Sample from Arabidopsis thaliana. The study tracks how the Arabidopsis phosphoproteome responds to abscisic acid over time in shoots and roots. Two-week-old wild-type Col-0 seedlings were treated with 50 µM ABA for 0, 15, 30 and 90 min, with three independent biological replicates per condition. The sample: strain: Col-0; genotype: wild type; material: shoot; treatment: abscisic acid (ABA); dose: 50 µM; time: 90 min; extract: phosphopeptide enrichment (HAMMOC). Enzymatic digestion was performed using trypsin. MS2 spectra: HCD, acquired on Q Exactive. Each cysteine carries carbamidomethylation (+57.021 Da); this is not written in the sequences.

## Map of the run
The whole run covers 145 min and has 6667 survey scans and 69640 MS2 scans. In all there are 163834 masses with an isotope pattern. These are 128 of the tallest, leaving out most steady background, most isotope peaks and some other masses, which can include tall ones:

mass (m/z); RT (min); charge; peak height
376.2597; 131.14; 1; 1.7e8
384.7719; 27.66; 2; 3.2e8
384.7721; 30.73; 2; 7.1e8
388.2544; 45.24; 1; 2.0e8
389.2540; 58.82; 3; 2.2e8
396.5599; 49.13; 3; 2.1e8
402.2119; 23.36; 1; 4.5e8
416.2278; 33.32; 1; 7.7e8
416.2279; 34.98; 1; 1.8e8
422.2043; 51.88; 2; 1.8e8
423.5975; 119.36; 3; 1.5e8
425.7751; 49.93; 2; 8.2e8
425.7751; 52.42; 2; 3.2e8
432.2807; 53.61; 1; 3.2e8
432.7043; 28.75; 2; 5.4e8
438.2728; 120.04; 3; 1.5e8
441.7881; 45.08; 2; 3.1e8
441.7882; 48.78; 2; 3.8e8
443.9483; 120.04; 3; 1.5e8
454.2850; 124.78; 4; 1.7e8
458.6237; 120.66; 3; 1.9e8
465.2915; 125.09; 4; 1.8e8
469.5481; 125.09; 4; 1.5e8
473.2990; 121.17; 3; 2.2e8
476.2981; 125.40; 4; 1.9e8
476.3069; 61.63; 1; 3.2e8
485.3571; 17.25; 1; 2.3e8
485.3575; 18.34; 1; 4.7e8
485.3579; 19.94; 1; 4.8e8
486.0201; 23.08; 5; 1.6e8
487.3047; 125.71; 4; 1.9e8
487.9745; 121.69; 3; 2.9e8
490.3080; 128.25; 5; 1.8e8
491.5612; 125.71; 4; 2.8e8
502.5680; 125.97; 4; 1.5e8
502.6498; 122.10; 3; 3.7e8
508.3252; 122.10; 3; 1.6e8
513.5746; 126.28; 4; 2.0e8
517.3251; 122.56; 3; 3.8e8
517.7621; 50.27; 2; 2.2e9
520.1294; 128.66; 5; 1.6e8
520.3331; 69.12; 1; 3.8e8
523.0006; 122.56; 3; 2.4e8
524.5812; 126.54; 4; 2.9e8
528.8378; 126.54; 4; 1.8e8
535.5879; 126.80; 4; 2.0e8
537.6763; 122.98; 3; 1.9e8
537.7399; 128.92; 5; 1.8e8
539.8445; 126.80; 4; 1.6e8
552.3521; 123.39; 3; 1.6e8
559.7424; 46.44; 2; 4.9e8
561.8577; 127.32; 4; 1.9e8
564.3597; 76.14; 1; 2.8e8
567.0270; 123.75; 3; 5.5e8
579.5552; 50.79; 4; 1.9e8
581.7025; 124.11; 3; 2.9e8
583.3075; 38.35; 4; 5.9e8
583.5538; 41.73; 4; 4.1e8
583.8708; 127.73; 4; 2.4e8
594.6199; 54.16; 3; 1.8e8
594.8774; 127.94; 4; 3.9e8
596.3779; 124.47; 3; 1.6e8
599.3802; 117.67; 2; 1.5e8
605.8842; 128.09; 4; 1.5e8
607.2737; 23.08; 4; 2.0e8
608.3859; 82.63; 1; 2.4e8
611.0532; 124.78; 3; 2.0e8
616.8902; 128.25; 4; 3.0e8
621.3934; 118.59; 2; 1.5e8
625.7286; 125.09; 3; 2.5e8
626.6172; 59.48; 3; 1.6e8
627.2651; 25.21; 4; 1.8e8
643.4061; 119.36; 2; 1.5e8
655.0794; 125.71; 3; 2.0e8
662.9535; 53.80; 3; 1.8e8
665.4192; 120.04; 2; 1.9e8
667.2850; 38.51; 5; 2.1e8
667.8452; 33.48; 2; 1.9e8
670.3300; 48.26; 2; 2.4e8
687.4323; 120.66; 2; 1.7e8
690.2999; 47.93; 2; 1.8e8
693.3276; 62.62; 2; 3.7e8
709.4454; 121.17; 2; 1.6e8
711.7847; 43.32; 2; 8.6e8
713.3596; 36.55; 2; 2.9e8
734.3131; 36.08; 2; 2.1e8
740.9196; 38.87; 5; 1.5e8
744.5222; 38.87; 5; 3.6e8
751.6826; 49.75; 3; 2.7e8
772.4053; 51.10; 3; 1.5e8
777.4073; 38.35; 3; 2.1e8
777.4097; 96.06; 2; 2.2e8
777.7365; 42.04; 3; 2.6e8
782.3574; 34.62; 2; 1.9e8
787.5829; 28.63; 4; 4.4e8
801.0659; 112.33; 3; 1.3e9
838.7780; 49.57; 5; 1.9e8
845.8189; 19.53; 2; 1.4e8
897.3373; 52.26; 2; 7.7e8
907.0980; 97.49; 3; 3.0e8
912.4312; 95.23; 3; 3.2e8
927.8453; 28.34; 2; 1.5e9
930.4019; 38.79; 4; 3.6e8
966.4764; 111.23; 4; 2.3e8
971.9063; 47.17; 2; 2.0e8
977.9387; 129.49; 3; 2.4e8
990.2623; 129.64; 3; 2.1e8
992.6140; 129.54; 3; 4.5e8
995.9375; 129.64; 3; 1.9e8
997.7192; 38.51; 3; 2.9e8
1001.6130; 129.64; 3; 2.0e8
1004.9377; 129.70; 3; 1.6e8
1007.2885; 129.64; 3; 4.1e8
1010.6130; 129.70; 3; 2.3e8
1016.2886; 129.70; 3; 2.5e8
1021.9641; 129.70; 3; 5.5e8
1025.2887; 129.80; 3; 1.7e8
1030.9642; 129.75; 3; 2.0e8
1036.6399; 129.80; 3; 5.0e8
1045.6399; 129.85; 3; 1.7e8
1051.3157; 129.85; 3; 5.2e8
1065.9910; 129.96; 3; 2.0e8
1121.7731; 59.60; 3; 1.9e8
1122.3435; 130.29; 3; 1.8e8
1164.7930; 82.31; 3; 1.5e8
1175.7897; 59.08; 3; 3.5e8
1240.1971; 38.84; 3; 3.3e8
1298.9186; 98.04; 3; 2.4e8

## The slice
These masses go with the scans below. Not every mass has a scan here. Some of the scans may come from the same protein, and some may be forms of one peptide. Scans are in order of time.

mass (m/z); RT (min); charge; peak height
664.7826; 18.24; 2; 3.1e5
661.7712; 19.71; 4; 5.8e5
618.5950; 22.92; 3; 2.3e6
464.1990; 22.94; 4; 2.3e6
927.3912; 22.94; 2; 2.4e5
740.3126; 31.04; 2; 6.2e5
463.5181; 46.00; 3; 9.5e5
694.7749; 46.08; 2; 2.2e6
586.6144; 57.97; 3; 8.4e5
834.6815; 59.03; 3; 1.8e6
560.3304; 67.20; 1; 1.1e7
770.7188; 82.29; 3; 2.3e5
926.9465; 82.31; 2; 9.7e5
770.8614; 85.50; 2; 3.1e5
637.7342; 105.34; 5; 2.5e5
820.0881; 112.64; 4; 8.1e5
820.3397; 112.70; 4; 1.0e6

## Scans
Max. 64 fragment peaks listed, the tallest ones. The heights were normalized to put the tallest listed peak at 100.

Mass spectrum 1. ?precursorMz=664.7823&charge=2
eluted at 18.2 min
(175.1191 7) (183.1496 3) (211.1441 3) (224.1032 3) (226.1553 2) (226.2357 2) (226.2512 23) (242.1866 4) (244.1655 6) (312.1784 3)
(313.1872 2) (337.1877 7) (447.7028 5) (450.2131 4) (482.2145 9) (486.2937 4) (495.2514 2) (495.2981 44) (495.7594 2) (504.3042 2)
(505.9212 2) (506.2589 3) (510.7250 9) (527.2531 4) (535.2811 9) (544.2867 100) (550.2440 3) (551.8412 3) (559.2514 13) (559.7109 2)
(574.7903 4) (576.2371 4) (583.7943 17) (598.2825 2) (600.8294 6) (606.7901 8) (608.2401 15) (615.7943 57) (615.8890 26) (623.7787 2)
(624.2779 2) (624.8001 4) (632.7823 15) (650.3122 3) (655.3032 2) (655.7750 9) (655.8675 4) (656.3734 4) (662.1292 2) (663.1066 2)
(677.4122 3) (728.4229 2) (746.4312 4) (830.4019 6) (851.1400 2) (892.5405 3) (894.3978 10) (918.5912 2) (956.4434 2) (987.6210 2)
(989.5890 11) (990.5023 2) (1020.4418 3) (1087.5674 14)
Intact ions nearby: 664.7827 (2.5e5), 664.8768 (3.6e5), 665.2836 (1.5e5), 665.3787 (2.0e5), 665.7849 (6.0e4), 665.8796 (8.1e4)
Matches:
  LPGS[Phospho]PM[Oxidation]GSGHHR, 99%
Protein: ADP-ribosylation factor GTPase-activating protein AGD3 (AGD3, Q5W7F2)
Annotation: 175.1191 [y(1)], 183.1496 [a(2)], 211.1441 [b(2)], 312.1784 [y(2)], 337.1877 [b(4)-H3PO4], 447.7028 [y(8)²⁺], 482.2145 [y(9)-H3PO4²⁺], 506.2589 [y(4)], 510.7250 [y(10)-H3PO4²⁺], 559.2514 [y(11)-H3PO4²⁺], 559.7109 [y(10)²⁺], 576.2371 [y(11)-CH4SO²⁺], 608.2401 [y(11)²⁺], 615.7943 [prec-H3PO4²⁺], 632.7823 [prec-CH4SO²⁺], 650.3122 [y(6)], 655.7750 [prec-H2O²⁺], 830.4019 [y(8)-CH4SO], 894.3978 [y(8)], 1020.4418 [y(10)-H3PO4]

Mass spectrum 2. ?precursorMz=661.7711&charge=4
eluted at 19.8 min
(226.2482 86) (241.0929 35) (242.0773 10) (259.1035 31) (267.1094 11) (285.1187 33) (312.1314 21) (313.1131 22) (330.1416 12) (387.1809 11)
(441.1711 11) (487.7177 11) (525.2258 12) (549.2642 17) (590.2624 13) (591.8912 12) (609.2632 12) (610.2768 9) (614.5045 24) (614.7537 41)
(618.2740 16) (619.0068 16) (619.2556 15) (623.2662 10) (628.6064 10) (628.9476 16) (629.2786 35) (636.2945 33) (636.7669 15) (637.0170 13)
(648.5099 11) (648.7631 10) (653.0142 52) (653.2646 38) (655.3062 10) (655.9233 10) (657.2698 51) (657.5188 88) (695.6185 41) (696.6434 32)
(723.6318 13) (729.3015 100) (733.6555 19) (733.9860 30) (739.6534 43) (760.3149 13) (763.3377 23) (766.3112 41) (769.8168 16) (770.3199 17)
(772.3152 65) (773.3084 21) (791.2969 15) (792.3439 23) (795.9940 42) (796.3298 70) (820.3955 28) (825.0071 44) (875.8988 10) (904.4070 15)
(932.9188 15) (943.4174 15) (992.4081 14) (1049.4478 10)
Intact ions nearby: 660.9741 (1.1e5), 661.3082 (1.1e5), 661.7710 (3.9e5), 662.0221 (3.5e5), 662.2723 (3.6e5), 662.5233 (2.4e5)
Matches:
  GNSAETTPIHHS[Phospho]DNESNHSGTSER, 90%
  GNSAETTPIHHSDNES[Phospho]NHSGTSER, 5%
Protein: Uncharacterized protein At2g24330 (At2g24330, Q9ZQ34)
Annotation (best match): 241.0929 [b(3)-H2O], 242.0773 [b(3)-NH3], 259.1035 [b(3)], 312.1314 [b(4)-H2O], 313.1131 [b(4)-NH3], 330.1416 [b(4)], 387.1809 [y(7)²⁺], 441.1711 [b(5)-H2O], 487.7177 [y(9)²⁺], 549.2642 [y(5)], 591.8912 [y(15)³⁺], 609.2632 [y(11)²⁺], 619.0068 [y(22)⁴⁺], 619.2556 [y(22)⁴⁺+i], 636.2945 [y(6)], 657.2698 [prec-H2O⁴⁺], 657.5188 [prec-NH3⁴⁺], 695.6185 [y(18)³⁺], 729.3015 [y(19)³⁺], 769.8168 [y(14)-H3PO4²⁺], 770.3199 [y(14)-H3PO4²⁺+i], 772.3152 [y(20)³⁺], 795.9940 [y(21)³⁺], 796.3298 [y(21)³⁺+i], 825.0071 [y(22)³⁺], 943.4174 [y(17)-H3PO4²⁺], 992.4081 [y(17)²⁺]

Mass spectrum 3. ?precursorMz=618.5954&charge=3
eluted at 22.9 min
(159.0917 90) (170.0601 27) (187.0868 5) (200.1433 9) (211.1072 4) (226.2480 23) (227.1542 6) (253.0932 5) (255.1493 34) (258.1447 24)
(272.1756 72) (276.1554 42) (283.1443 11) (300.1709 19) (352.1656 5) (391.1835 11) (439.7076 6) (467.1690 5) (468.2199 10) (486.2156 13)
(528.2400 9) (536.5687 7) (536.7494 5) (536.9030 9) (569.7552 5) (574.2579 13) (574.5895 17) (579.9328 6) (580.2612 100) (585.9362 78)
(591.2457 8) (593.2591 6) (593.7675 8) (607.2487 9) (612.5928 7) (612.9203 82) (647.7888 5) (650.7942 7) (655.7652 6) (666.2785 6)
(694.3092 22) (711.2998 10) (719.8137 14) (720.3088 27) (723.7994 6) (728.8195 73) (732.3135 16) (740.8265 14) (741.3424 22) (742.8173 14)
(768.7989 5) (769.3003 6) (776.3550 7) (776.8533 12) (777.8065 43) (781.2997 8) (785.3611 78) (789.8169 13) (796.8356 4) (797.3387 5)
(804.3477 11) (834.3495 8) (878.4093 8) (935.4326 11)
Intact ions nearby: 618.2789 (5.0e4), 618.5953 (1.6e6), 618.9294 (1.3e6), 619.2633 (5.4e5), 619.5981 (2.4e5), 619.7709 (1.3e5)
Matches:
  WLS[Phospho]SNNHGHGGVHDEK, 95%
Protein: ADP-ribosylation factor GTPase-activating protein AGD3 (AGD3, Q5W7F2)
Annotation: 159.0917 [immonium W], 187.0868 [y(3)-H2O²⁺], 253.0932 [int HD], 258.1447 [y(2)-H2O], 272.1756 [a(2)], 276.1554 [y(2)], 300.1709 [b(2)], 391.1835 [y(3)], 439.7076 [y(8)²⁺], 467.1690 [b(3)], 468.2199 [y(9)²⁺], 528.2400 [y(4)], 536.7494 [y(10)²⁺], 585.9362 [prec-H3PO4³⁺], 593.7675 [y(11)²⁺], 612.5928 [prec-H2O³⁺], 612.9203 [prec-NH3³⁺], 650.7942 [y(12)²⁺], 694.3092 [y(13)²⁺], 728.8195 [y(14)-H3PO4²⁺], 740.8265 [b(14)-H3PO4²⁺], 768.7989 [y(14)-H2O²⁺], 769.3003 [y(14)-NH3²⁺], 777.8065 [y(14)²⁺], 781.2997 [b(14)-NH3²⁺], 785.3611 [y(15)-H3PO4²⁺], 789.8169 [b(14)²⁺], 834.3495 [y(15)²⁺], 878.4093 [y(8)], 935.4326 [y(9)]

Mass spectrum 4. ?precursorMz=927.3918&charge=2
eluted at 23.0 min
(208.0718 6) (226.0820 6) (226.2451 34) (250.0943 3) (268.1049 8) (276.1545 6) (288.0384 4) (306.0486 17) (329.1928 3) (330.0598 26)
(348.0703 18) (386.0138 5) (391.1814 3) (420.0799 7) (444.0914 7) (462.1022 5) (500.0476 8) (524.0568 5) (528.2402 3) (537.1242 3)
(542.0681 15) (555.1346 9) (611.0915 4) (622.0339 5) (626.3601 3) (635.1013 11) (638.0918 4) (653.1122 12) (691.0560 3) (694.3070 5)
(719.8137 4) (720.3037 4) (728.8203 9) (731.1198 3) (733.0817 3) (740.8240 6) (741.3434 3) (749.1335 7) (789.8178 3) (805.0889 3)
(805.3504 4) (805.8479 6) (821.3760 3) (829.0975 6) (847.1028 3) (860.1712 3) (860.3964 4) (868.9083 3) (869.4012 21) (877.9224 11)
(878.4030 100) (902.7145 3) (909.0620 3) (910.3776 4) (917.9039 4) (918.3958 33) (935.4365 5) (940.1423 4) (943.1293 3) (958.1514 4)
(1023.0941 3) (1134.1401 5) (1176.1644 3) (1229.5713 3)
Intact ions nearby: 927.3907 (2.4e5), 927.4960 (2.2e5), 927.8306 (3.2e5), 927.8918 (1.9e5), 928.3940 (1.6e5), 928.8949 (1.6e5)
The same neutral mass as scan 3, in a different charge state and at about the same time. Recurring here: scan 3's b(14)²⁺, y(2), y(3), y(4), y(8), y(9) and y(13)²⁺.
Matches:
  WLS[Phospho]SNNHGHGGVHDEK, 85%
  WLSS[Phospho]NNHGHGGVHDEK, 10%
Protein: ADP-ribosylation factor GTPase-activating protein AGD3 (AGD3, Q5W7F2)
Annotation (best match): 276.1545 [y(2)], 391.1814 [y(3)], 528.2402 [y(4)], 694.3070 [y(13)²⁺], 728.8203 [y(14)-H3PO4²⁺], 740.8240 [b(14)-H3PO4²⁺], 741.3434 [y(7)], 789.8178 [b(14)²⁺], 805.3504 [b(15)-H3PO4²⁺], 805.8479 [b(15)-H3PO4²⁺+i], 821.3760 [b(7)-H3PO4], 860.3964 [y(8)-H2O], 878.4030 [y(8)], 918.3958 [prec-H2O²⁺], 935.4365 [y(9)]

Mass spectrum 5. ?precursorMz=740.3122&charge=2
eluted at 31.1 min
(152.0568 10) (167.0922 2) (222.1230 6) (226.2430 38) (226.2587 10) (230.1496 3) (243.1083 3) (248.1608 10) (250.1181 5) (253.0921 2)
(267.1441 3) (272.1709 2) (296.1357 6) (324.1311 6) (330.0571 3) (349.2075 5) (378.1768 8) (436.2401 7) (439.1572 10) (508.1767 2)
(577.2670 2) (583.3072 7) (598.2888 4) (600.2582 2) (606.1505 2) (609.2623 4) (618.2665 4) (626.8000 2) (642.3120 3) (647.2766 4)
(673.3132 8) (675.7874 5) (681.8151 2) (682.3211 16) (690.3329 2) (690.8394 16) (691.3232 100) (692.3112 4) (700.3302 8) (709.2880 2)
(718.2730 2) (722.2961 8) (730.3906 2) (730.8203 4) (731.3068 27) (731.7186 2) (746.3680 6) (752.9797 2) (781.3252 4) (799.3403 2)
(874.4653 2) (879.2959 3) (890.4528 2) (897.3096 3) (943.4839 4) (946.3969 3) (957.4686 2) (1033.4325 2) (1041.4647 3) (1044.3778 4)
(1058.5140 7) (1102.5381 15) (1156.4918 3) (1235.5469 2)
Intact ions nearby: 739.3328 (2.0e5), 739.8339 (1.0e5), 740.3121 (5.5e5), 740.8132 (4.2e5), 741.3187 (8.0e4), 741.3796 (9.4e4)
Matches:
  [Acetyl]-SGHDS[Phospho]KYFSTTK, 99%
Protein: Beta-adaptin-like protein B (BETAB-AD, Q9SUS3) (or a close relative)
Annotation: 230.1496 [y(2)-H2O], 248.1608 [y(2)], 253.0921 [int HD], 296.1357 [a(3)], 324.1311 [b(3)], 349.2075 [y(3)], 436.2401 [y(4)], 439.1572 [b(4)], 508.1767 [b(5)-H3PO4], 583.3072 [y(5)], 598.2888 [y(10)-H3PO4²⁺], 606.1505 [b(5)], 618.2665 [b(11)-H3PO4²⁺], 626.8000 [y(11)-H3PO4²⁺], 647.2766 [y(10)²⁺], 675.7874 [y(11)²⁺], 691.3232 [prec-H3PO4²⁺], 731.3068 [prec-H2O²⁺], 746.3680 [y(6)], 799.3403 [b(7)-H3PO4], 874.4653 [y(7)], 879.2959 [b(7)-H2O], 897.3096 [b(7)], 943.4839 [y(8)-H3PO4], 946.3969 [b(8)-H3PO4], 1033.4325 [b(9)-H3PO4], 1041.4647 [y(8)], 1044.3778 [b(8)], 1058.5140 [y(9)-H3PO4], 1156.4918 [y(9)]

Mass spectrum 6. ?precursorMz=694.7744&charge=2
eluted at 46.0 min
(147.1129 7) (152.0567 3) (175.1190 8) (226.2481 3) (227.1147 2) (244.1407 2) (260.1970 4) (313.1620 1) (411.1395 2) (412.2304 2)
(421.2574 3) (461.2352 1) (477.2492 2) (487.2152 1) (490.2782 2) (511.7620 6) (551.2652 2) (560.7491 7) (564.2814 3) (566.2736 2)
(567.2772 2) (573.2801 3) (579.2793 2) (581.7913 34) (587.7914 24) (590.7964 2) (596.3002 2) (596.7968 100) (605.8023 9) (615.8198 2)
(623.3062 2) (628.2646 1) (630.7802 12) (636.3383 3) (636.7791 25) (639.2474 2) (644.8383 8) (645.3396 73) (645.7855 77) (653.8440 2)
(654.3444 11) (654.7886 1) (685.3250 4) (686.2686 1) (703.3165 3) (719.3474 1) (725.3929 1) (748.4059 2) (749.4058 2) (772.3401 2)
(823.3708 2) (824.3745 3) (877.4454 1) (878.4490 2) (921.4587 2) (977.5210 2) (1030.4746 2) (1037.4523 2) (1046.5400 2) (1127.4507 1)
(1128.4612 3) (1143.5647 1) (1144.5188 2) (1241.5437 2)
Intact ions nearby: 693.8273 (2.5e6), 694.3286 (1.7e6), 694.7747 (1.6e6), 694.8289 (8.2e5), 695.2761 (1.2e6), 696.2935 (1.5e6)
Matches:
  S[Phospho]TFRNDS[Phospho]FVR, 55%
  ST[Phospho]FRNDS[Phospho]FVR, 40%
Protein: Glucose-6-phosphate 1-dehydrogenase 6, cytoplasmic (G6PD6, Q9FJI5)
Annotation (best match): 175.1190 [y(1)], 421.2574 [y(3)], 487.2152 [y(7)²⁺], 490.2782 [y(4)-H3PO4], 511.7620 [y(8)-H3PO4²⁺], 560.7491 [y(8)²⁺], 645.7855 [prec-H3PO4²⁺], 686.2686 [b(5)], 703.3165 [b(6)-H3PO4], 719.3474 [y(6)-H3PO4]

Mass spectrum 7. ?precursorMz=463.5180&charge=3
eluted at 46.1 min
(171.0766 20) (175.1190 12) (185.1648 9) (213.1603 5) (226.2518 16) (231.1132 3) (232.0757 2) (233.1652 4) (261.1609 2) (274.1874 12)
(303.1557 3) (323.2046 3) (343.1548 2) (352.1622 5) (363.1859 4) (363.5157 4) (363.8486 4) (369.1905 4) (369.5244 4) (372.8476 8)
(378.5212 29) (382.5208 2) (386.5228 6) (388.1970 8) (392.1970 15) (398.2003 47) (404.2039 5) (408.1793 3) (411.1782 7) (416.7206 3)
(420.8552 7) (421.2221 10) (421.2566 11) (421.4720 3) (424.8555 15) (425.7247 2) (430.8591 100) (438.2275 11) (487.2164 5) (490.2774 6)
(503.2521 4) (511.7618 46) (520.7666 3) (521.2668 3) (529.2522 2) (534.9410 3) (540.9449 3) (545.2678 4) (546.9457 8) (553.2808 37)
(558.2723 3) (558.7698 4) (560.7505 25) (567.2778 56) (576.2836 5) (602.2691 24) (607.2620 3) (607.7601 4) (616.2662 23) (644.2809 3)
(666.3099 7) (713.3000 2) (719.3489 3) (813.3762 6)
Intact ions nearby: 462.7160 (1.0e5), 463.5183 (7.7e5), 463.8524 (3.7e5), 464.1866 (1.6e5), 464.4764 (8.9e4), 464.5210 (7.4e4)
Matches:
  ST[Phospho]FRNDS[Phospho]FVR, 95%
Protein: Glucose-6-phosphate 1-dehydrogenase 6, cytoplasmic (G6PD6, Q9FJI5)
Annotation: 171.0766 [b(2)-H3PO4], 175.1190 [y(1)], 274.1874 [y(2)], 303.1557 [y(5)-H3PO4²⁺], 352.1622 [b(6)-H3PO4²⁺], 421.2566 [y(3)], 430.8591 [prec-H3PO4³⁺], 438.2275 [y(7)-H3PO4²⁺], 487.2164 [y(7)²⁺], 490.2774 [y(4)-H3PO4], 511.7618 [y(8)-H3PO4²⁺], 560.7505 [y(8)²⁺], 602.2691 [y(9)-H3PO4²⁺], 719.3489 [y(6)-H3PO4]

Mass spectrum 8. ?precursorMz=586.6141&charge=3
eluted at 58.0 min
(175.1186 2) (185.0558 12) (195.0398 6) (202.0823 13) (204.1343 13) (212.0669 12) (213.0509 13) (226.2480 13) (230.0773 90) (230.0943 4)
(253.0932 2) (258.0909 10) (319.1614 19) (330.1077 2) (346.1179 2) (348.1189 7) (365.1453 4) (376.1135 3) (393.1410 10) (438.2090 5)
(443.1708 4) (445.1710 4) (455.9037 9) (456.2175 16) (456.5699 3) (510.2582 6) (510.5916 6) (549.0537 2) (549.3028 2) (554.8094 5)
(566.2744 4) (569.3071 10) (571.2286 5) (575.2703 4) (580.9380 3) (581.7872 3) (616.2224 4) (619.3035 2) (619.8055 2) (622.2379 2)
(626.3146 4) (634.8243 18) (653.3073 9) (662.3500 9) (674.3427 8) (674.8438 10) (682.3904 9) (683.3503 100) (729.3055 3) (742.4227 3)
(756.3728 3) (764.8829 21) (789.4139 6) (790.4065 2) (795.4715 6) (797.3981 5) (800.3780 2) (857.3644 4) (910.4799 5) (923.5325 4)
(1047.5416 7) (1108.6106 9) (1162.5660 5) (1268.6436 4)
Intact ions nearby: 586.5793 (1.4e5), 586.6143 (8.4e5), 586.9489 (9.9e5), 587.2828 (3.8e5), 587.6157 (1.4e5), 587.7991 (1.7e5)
Matches:
  DNYPCGQQLLIHN[Deamidated]GK, 99%
Protein: Ubiquitin receptor RAD23b (RAD23B, Q84L33) (or a close relative)
Annotation: 202.0823 [a(2)], 204.1343 [y(2)], 212.0669 [b(2)-H2O], 213.0509 [b(2)-NH3], 230.0773 [b(2)], 230.0943 [int PC-CO], 253.0932 [int HN[Deamidated]], 258.0909 [int PC], 319.1614 [y(3)], 346.1179 [int CGQ], 365.1453 [a(3)], 376.1135 [b(3)-NH3], 393.1410 [b(3)], 438.2090 [y(4)-H2O], 443.1708 [int PCGQ], 455.9037 [y(12)³⁺], 456.2175 [y(4)], 510.2582 [y(13)³⁺], 510.5916 [y(13)³⁺+i], 554.8094 [y(10)²⁺], 569.3071 [y(5)], 571.2286 [int PCGQQ], 580.9380 [prec-NH3³⁺], 626.3146 [y(11)-NH3²⁺], 634.8243 [y(11)²⁺], 674.8438 [y(12)-NH3²⁺], 682.3904 [y(6)], 683.3503 [y(12)²⁺], 756.3728 [y(13)-NH3²⁺], 764.8829 [y(13)²⁺], 795.4715 [y(7)], 923.5325 [y(8)], 1108.6106 [y(10)], 1268.6436 [y(11)]

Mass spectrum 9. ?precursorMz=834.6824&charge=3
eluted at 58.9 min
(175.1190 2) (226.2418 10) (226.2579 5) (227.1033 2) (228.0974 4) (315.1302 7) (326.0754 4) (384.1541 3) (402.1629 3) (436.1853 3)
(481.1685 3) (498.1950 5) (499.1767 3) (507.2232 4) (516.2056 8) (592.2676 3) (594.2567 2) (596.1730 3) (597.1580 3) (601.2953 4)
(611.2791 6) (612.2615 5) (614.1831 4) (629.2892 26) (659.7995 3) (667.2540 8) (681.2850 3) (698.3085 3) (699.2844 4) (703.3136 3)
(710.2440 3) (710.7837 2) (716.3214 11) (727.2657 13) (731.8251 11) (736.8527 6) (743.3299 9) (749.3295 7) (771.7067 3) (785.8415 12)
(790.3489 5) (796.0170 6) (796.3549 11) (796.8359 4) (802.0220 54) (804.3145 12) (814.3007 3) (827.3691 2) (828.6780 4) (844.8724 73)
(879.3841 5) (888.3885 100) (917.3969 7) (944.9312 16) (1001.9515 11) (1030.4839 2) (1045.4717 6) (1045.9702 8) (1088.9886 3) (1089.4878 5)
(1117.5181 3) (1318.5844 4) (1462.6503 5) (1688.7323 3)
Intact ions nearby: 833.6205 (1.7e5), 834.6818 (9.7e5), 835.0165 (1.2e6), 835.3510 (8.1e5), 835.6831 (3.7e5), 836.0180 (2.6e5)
Matches:
  T[Phospho]GSSSNISPEGSGGSSLLHCACEK, 65%
  TGS[Phospho]SSNISPEGSGGSSLLHCACEK, 30%
Protein: ADP-ribosylation factor GTPase-activating protein AGD3 (AGD3, Q5W7F2)
Annotation (best match): 227.1033 [int PE], 228.0974 [b(3)-H3PO4], 315.1302 [b(4)-H3PO4], 326.0754 [b(3)], 402.1629 [b(5)-H3PO4], 436.1853 [y(3)], 507.2232 [y(4)], 516.2056 [b(6)-H3PO4], 596.1730 [b(6)-H2O], 597.1580 [b(6)-NH3], 614.1831 [b(6)], 629.2892 [b(7)-H3PO4], 659.7995 [y(12)²⁺], 667.2540 [y(5)], 703.3136 [y(13)²⁺], 710.2440 [b(7)-NH3], 716.3214 [b(8)-H3PO4], 727.2657 [b(7)], 731.8251 [y(14)²⁺], 802.0220 [prec-H3PO4³⁺], 804.3145 [y(6)], 814.3007 [b(8)], 828.6780 [prec-H2O³⁺], 844.8724 [y(16)²⁺], 879.3841 [y(17)-H2O²⁺], 888.3885 [y(17)²⁺], 917.3969 [y(7)], 944.9312 [y(18)²⁺], 1001.9515 [y(19)²⁺], 1030.4839 [y(8)], 1045.4717 [y(20)²⁺], 1045.9702 [y(20)²⁺+i], 1088.9886 [y(21)²⁺], 1089.4878 [y(21)²⁺+i], 1117.5181 [y(9)], 1318.5844 [y(12)], 1462.6503 [y(14)], 1688.7323 [y(16)]

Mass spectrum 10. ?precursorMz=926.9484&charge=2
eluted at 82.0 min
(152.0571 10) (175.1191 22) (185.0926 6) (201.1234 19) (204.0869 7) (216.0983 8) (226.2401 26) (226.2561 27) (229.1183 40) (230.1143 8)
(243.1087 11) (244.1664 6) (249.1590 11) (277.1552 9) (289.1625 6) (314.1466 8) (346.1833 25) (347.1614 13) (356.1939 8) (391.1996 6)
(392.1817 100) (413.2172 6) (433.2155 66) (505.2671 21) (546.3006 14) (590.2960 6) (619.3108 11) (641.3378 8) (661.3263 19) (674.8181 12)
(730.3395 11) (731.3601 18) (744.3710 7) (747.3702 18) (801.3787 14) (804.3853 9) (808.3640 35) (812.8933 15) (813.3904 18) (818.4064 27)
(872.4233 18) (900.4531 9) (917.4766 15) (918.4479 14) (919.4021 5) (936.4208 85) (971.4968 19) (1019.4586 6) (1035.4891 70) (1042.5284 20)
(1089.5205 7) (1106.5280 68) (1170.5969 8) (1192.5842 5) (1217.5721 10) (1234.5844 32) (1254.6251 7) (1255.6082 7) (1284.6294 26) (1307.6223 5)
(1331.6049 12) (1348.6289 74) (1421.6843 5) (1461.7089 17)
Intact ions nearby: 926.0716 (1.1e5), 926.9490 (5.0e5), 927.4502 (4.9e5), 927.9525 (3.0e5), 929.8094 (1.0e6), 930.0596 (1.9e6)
Matches:
  DLYINQAVQM[Oxidation]DISGNR, 99%
Protein: Small ribosomal subunit protein eS7y (RPS7B, Q9M885)
Annotation: 175.1191 [y(1)], 201.1234 [a(2)], 229.1183 [b(2)], 243.1087 [int NQ], 249.1590 [int LY-CO], 277.1552 [int LY], 289.1625 [y(2)], 314.1466 [int NQA], 346.1833 [y(3)], 356.1939 [int INQ], 391.1996 [int YIN], 392.1817 [b(3)], 413.2172 [int NQAV], 433.2155 [y(4)], 505.2671 [b(4)], 546.3006 [y(5)], 619.3108 [b(5)], 661.3263 [y(6)], 674.8181 [y(12)²⁺], 730.3395 [b(6)-NH3], 731.3601 [y(13)²⁺], 747.3702 [b(6)], 801.3787 [b(7)-NH3], 804.3853 [y(14)-NH3²⁺], 808.3640 [y(7)], 812.8933 [y(14)²⁺], 813.3904 [y(14)²⁺+i], 818.4064 [b(7)], 872.4233 [y(8)-CH4SO], 900.4531 [b(8)-NH3], 917.4766 [b(8)], 919.4021 [y(8)-NH3], 936.4208 [y(8)], 971.4968 [y(9)-CH4SO], 1035.4891 [y(9)], 1042.5284 [y(10)-CH4SO], 1106.5280 [y(10)], 1234.5844 [y(11)], 1284.6294 [y(12)-CH4SO], 1331.6049 [y(12)-NH3], 1348.6289 [y(12)], 1461.7089 [y(13)]

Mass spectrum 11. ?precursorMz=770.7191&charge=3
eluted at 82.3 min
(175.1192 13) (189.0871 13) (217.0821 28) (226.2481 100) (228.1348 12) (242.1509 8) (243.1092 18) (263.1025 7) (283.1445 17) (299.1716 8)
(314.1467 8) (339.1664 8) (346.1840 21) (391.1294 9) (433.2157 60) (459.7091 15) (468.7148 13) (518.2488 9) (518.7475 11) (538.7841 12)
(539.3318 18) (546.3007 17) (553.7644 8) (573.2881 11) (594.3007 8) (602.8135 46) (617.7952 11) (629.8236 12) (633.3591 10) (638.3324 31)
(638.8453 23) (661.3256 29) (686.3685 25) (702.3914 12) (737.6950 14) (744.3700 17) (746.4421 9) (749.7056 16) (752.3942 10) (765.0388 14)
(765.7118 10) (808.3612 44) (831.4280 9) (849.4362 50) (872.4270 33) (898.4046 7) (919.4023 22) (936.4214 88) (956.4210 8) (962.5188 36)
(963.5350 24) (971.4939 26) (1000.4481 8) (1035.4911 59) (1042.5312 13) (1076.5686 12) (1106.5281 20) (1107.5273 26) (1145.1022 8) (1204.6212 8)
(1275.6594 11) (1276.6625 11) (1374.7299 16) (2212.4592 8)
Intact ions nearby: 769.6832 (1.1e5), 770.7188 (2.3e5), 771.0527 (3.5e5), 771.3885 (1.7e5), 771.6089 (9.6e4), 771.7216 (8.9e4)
Compared with scan 10, this peptide measures about 457.25 Da heavier. Recurring here: scan 10's y(3), y(4), y(5), y(6), y(7), y(8), y(9) and y(10). Shifted by that mass: that scan's b(2) to 686.3685 (b(6) here), b(3) to 849.4362 (b(7) here), b(4) to 962.5188 (b(8) here), b(5) to 1076.5686 (b(9) here), b(6) to 1204.6212 (b(10) here).
Matches:
  SELKDLYINQAVQM[Oxidation]DISGNR, 99%
Protein: Small ribosomal subunit protein eS7y (RPS7B, Q9M885)
Annotation: 175.1192 [y(1)], 189.0871 [a(2)], 217.0821 [b(2)], 228.1348 [int IN], 243.1092 [int NQ], 299.1716 [int QAV], 314.1467 [int NQA], 346.1840 [y(3)], 391.1294 [int QM[Oxidation]D], 433.2157 [y(4)], 459.7091 [y(8)-H2O²⁺], 468.7148 [y(8)²⁺], 518.2488 [y(9)²⁺], 518.7475 [y(9)²⁺+i], 538.7841 [b(9)²⁺], 546.3007 [y(5)], 553.7644 [y(10)²⁺], 573.2881 [b(5)], 594.3007 [b(10)-NH3²⁺], 602.8135 [b(10)²⁺], 617.7952 [y(11)²⁺], 629.8236 [b(11)-NH3²⁺], 638.3324 [b(11)²⁺], 661.3256 [y(6)], 686.3685 [b(6)], 765.0388 [prec-NH3³⁺], 808.3612 [y(7)], 831.4280 [b(7)-H2O], 849.4362 [b(7)], 872.4270 [y(8)-CH4SO], 919.4023 [y(8)-NH3], 936.4214 [y(8)], 962.5188 [b(8)], 971.4939 [y(9)-CH4SO], 1035.4911 [y(9)], 1042.5312 [y(10)-CH4SO], 1076.5686 [b(9)], 1106.5281 [y(10)], 1107.5273 [y(10)+i], 1204.6212 [b(10)], 1275.6594 [b(11)], 1276.6625 [b(11)+i], 1374.7299 [b(12)]

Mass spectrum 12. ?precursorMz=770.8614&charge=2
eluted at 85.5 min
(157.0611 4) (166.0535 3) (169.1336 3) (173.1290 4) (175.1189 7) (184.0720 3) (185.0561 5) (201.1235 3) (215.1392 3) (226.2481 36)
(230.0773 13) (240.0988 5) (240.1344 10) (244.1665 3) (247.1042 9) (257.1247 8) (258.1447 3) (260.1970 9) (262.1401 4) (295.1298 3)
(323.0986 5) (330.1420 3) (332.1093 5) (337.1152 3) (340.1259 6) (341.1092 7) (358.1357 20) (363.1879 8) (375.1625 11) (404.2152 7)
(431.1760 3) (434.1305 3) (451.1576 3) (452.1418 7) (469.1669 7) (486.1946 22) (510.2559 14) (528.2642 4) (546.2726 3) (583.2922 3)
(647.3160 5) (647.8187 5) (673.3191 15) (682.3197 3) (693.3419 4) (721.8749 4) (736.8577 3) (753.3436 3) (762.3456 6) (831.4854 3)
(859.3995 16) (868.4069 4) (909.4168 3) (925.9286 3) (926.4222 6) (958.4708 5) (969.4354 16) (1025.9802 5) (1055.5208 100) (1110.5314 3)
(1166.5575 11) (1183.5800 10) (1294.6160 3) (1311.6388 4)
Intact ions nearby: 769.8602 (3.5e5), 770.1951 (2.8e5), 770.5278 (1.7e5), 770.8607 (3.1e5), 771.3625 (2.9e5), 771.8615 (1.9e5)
Matches:
  NN[Deamidated]QQPVWYFTDK, 50%
  N[Deamidated]NQQPVWYFTDK, 50%
Protein: Beta-adaptin-like protein B (BETAB-AD, Q9SUS3)
Annotation (best match): 230.0773 [b(2)], 257.1247 [int QQ], 262.1401 [y(2)], 330.1420 [a(3)], 340.1259 [b(3)-H2O], 341.1092 [b(3)-NH3], 358.1357 [b(3)], 363.1879 [y(3)], 469.1669 [b(4)-NH3], 486.1946 [b(4)], 510.2559 [y(4)], 528.2642 [y(8)²⁺], 546.2726 [int PVWY], 583.2922 [y(9)-H2O²⁺], 647.3160 [y(10)-H2O²⁺], 647.8187 [y(10)-H2O²⁺+i], 673.3191 [y(5)], 682.3197 [b(6)], 693.3419 [int PVWYF], 762.3456 [prec-NH3²⁺], 859.3995 [y(6)], 958.4708 [y(7)], 1055.5208 [y(8)], 1166.5575 [y(9)-NH3], 1183.5800 [y(9)], 1294.6160 [y(10)-NH3], 1311.6388 [y(10)]

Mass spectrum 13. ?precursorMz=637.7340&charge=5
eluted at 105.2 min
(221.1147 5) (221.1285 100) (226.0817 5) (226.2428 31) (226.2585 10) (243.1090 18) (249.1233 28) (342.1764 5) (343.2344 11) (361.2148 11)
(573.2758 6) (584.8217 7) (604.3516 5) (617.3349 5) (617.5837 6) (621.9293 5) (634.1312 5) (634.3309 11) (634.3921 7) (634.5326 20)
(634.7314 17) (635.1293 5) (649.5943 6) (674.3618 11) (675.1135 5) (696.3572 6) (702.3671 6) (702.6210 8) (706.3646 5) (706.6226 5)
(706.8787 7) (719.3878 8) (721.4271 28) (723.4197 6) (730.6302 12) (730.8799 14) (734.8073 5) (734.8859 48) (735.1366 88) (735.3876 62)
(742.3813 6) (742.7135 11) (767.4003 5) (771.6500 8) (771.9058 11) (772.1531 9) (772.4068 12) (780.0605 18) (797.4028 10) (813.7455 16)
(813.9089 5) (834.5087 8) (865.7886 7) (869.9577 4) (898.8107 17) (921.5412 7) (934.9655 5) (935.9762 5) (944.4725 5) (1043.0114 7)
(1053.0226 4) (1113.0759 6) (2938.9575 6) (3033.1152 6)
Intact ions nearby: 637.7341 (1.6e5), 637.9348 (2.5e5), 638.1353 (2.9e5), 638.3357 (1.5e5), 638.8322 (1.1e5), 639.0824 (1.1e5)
Matches:
  TFNQVEIKPEM[Oxidation]IGHYLAEFSISYKPVK, 90%
Protein: Small ribosomal subunit protein uS19u (RPS15A, Q08112) (or a close relative)
Annotation: 221.1285 [a(2)], 249.1233 [b(2)], 342.1764 [int NQV], 343.2344 [y(3)], 361.2148 [y(6)²⁺], 634.1312 [prec-H2O⁵⁺], 634.3309 [prec-NH3⁵⁺], 634.3921 [y(5)], 634.5326 [prec-NH3⁵⁺+i], 634.7314 [prec-NH3⁵⁺+2i], 721.4271 [y(6)], 742.3813 [y(19)³⁺], 742.7135 [y(19)³⁺+i], 834.5087 [y(7)], 865.7886 [y(22)³⁺], 869.9577 [y(15)²⁺], 898.8107 [y(23)³⁺], 921.5412 [y(8)], 1113.0759 [y(19)²⁺]

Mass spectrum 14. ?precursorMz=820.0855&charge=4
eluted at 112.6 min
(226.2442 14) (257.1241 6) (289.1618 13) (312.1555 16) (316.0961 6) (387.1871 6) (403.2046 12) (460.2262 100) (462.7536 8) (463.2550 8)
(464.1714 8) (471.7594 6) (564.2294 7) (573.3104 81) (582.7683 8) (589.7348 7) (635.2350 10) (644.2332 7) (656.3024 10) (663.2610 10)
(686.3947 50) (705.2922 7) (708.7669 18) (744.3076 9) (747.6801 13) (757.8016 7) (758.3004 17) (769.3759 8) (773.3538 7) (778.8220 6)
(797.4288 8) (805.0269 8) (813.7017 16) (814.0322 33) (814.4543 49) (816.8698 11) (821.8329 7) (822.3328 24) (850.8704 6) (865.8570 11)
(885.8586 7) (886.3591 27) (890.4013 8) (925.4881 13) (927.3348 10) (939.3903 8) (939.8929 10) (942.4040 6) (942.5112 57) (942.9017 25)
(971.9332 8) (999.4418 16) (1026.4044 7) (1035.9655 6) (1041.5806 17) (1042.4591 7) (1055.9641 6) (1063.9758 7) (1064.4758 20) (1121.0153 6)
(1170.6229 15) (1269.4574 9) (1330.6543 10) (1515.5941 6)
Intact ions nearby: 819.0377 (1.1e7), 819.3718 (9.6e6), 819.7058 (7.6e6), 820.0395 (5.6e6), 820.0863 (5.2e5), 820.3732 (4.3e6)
Matches:
  EGM[Oxidation]GGGGGGHDPFDIFSSFFGSGGHPFGS[Phospho]HSR, 50%
  EGM[Oxidation]GGGGGGHDPFDIFSSFFGSGGHPFGSHS[Phospho]R, 35%
  another sequence or form, 15%
Protein: Chaperone protein dnaJ 2 (ATJ2, P42825)
Annotation (best match): 316.0961 [b(3)-H2O], 582.7683 [y(12)-H3PO4²⁺], 635.2350 [b(14)-H2O²⁺], 644.2332 [b(14)²⁺], 656.3024 [y(13)-H3PO4²⁺], 705.2922 [y(13)²⁺], 769.3759 [y(7)-H3PO4], 773.3538 [y(15)-H3PO4²⁺], 778.8220 [y(14)²⁺], 816.8698 [y(16)-H3PO4²⁺], 822.3328 [y(15)²⁺], 865.8570 [y(16)²⁺], 890.4013 [y(17)-H3PO4²⁺], 939.3903 [y(17)²⁺], 939.8929 [y(17)²⁺+i], 1269.4574 [b(14)-H2O]

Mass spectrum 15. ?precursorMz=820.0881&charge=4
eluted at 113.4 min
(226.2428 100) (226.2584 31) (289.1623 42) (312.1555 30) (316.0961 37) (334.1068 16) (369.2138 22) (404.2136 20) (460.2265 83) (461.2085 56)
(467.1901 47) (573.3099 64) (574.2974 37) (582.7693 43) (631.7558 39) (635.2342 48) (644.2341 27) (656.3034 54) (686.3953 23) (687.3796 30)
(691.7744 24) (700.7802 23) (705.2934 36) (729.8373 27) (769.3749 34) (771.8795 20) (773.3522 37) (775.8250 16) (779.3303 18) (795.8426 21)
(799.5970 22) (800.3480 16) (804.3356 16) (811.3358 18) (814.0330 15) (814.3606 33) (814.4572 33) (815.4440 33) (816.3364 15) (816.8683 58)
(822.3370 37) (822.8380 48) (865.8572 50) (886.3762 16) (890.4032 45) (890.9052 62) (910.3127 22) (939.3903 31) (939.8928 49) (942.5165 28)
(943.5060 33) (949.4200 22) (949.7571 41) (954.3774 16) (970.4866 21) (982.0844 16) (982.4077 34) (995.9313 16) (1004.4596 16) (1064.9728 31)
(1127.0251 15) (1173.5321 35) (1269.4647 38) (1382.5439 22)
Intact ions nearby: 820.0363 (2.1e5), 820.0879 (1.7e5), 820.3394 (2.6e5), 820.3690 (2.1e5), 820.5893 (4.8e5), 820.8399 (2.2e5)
Matches:
  EGM[Oxidation]GGGGGGHDPFDIFSSFFGSGGHPFGS[Phospho]HSR, 55%
  EGM[Oxidation]GGGGGGHDPFDIFSSFFGSGGHPFGSHS[Phospho]R, 30%
  another sequence or form, 15%
Protein: Chaperone protein dnaJ 2 (ATJ2, P42825)
Annotation (best match): 316.0961 [b(3)-H2O], 334.1068 [b(3)], 582.7693 [y(12)-H3PO4²⁺], 631.7558 [y(12)²⁺], 635.2342 [b(14)-H2O²⁺], 644.2341 [b(14)²⁺], 656.3034 [y(13)-H3PO4²⁺], 691.7744 [b(15)-H2O²⁺], 700.7802 [b(15)²⁺], 705.2934 [y(13)²⁺], 729.8373 [y(14)-H3PO4²⁺], 769.3749 [y(7)-H3PO4], 773.3522 [y(15)-H3PO4²⁺], 804.3356 [b(25)³⁺], 816.8683 [y(16)-H3PO4²⁺], 822.3370 [y(15)²⁺], 822.8380 [y(15)²⁺+i], 865.8572 [y(16)²⁺], 890.4032 [y(17)-H3PO4²⁺], 890.9052 [y(17)-H3PO4²⁺+i], 910.3127 [b(11)-H2O], 939.3903 [y(17)²⁺], 939.8928 [y(17)²⁺+i], 982.0844 [y(29)³⁺], 995.9313 [y(18)²⁺], 1004.4596 [y(19)-H3PO4²⁺], 1269.4647 [b(14)-H2O], 1382.5439 [b(15)-H2O]

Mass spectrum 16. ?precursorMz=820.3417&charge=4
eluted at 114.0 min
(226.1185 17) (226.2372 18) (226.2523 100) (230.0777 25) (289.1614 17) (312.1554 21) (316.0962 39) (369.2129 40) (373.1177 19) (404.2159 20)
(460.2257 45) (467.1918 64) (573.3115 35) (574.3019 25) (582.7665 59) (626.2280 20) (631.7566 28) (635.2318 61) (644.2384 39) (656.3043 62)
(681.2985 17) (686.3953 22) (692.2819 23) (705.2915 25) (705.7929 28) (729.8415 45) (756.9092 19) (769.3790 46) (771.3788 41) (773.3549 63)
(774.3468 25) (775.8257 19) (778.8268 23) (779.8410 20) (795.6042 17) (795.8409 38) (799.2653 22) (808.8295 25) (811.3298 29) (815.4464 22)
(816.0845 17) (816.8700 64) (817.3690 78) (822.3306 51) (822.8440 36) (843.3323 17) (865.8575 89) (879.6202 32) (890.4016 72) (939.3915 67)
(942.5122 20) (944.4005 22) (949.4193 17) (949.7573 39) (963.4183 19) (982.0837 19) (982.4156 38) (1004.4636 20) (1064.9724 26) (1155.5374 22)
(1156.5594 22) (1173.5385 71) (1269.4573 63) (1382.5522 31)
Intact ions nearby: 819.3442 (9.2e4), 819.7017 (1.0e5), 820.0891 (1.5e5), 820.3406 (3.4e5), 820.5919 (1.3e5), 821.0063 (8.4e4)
Matches:
  EGM[Oxidation]GGGGGGHDPFDIFSSFFGSGGHPFGS[Phospho]HSR isolated at M+1, 55%
  EGM[Oxidation]GGGGGGHDPFDIFSSFFGSGGHPFGSHS[Phospho]R isolated at M+1, 30%
  another sequence or form, 15%
Protein: Chaperone protein dnaJ 2 (ATJ2, P42825)
Annotation (best match): 316.0962 [b(3)-H2O], 373.1177 [b(4)-H2O], 582.7665 [y(12)-H3PO4²⁺], 631.7566 [y(12)²⁺], 635.2318 [b(14)-H2O²⁺], 644.2384 [b(14)²⁺], 656.3043 [y(13)-H3PO4²⁺], 705.2915 [y(13)²⁺], 705.7929 [y(13)²⁺+i], 729.8415 [y(14)-H3PO4²⁺], 769.3790 [y(7)-H3PO4], 773.3549 [y(15)-H3PO4²⁺], 778.8268 [y(14)²⁺], 808.8295 [b(17)-H2O²⁺], 816.8700 [y(16)-H3PO4²⁺], 817.3690 [y(16)-H3PO4²⁺+i], 865.8575 [y(16)²⁺], 890.4016 [y(17)-H3PO4²⁺], 939.3915 [y(17)²⁺], 982.0837 [y(29)³⁺], 982.4156 [y(29)³⁺+i], 1004.4636 [y(19)-H3PO4²⁺], 1269.4573 [b(14)-H2O], 1382.5522 [b(15)-H2O]

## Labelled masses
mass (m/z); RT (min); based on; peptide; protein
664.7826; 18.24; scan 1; LPGS[Phospho]PM[Oxidation]GSGHHR; AGD3
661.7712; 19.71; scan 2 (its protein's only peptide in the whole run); GNSAETTPIHHS[Phospho]DNESNHSGTSER (site uncertain); At2g24330 (rests on one peptide)
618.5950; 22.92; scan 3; WLS[Phospho]SNNHGHGGVHDEK; AGD3
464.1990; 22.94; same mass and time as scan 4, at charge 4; WLS[Phospho]SNNHGHGGVHDEK (site uncertain); AGD3
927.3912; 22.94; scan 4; WLS[Phospho]SNNHGHGGVHDEK (site uncertain); AGD3
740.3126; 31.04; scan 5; [Acetyl]-SGHDS[Phospho]KYFSTTK; BETAB-AD (or a close relative)
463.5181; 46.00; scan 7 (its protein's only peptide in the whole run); ST[Phospho]FRNDS[Phospho]FVR; G6PD6 (rests on one peptide)
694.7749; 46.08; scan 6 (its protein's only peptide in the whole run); S[Phospho]TFRNDS[Phospho]FVR (site uncertain); G6PD6 (rests on one peptide)
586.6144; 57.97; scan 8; DNYPCGQQLLIHN[Deamidated]GK; RAD23B (or a close relative)
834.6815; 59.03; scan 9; T[Phospho]GSSSNISPEGSGGSSLLHCACEK (site uncertain); AGD3
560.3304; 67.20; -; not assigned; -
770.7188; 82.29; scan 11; SELKDLYINQAVQM[Oxidation]DISGNR; RPS7B
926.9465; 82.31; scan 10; DLYINQAVQM[Oxidation]DISGNR; RPS7B
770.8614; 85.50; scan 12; NN[Deamidated]QQPVWYFTDK (site uncertain); BETAB-AD
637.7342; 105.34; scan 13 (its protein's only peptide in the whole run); TFNQVEIKPEM[Oxidation]IGHYLAEFSISYKPVK; RPS15A (or a close relative) (rests on one peptide)
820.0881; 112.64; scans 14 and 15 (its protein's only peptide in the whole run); EGM[Oxidation]GGGGGGHDPFDIFSSFFGSGGHPFGS[Phospho]HSR (site uncertain); ATJ2 (rests on one peptide)
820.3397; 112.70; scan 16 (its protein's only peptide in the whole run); EGM[Oxidation]GGGGGGHDPFDIFSSFFGSGGHPFGS[Phospho]HSR isolated at M+1 (site uncertain); ATJ2 (rests on one peptide)

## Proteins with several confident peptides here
- Scans 1, 3, 4 and 9: 3 peptides of ADP-ribosylation factor GTPase-activating protein AGD3 (AGD3, Q5W7F2). These scans cover residues 357-372, 442-453 and 716-739 of its 827 residues.
- Scans 5 and 12: 2 peptides of Beta-adaptin-like protein B (BETAB-AD, Q9SUS3). These scans cover residues 2-13 and 764-775 of its 894 residues. 1 of the peptides could also come from a close relative.
- Scans 10 and 11: 2 peptides of Small ribosomal subunit protein eS7y (RPS7B, Q9M885). These scans cover residues 39-58 of its 191 residues.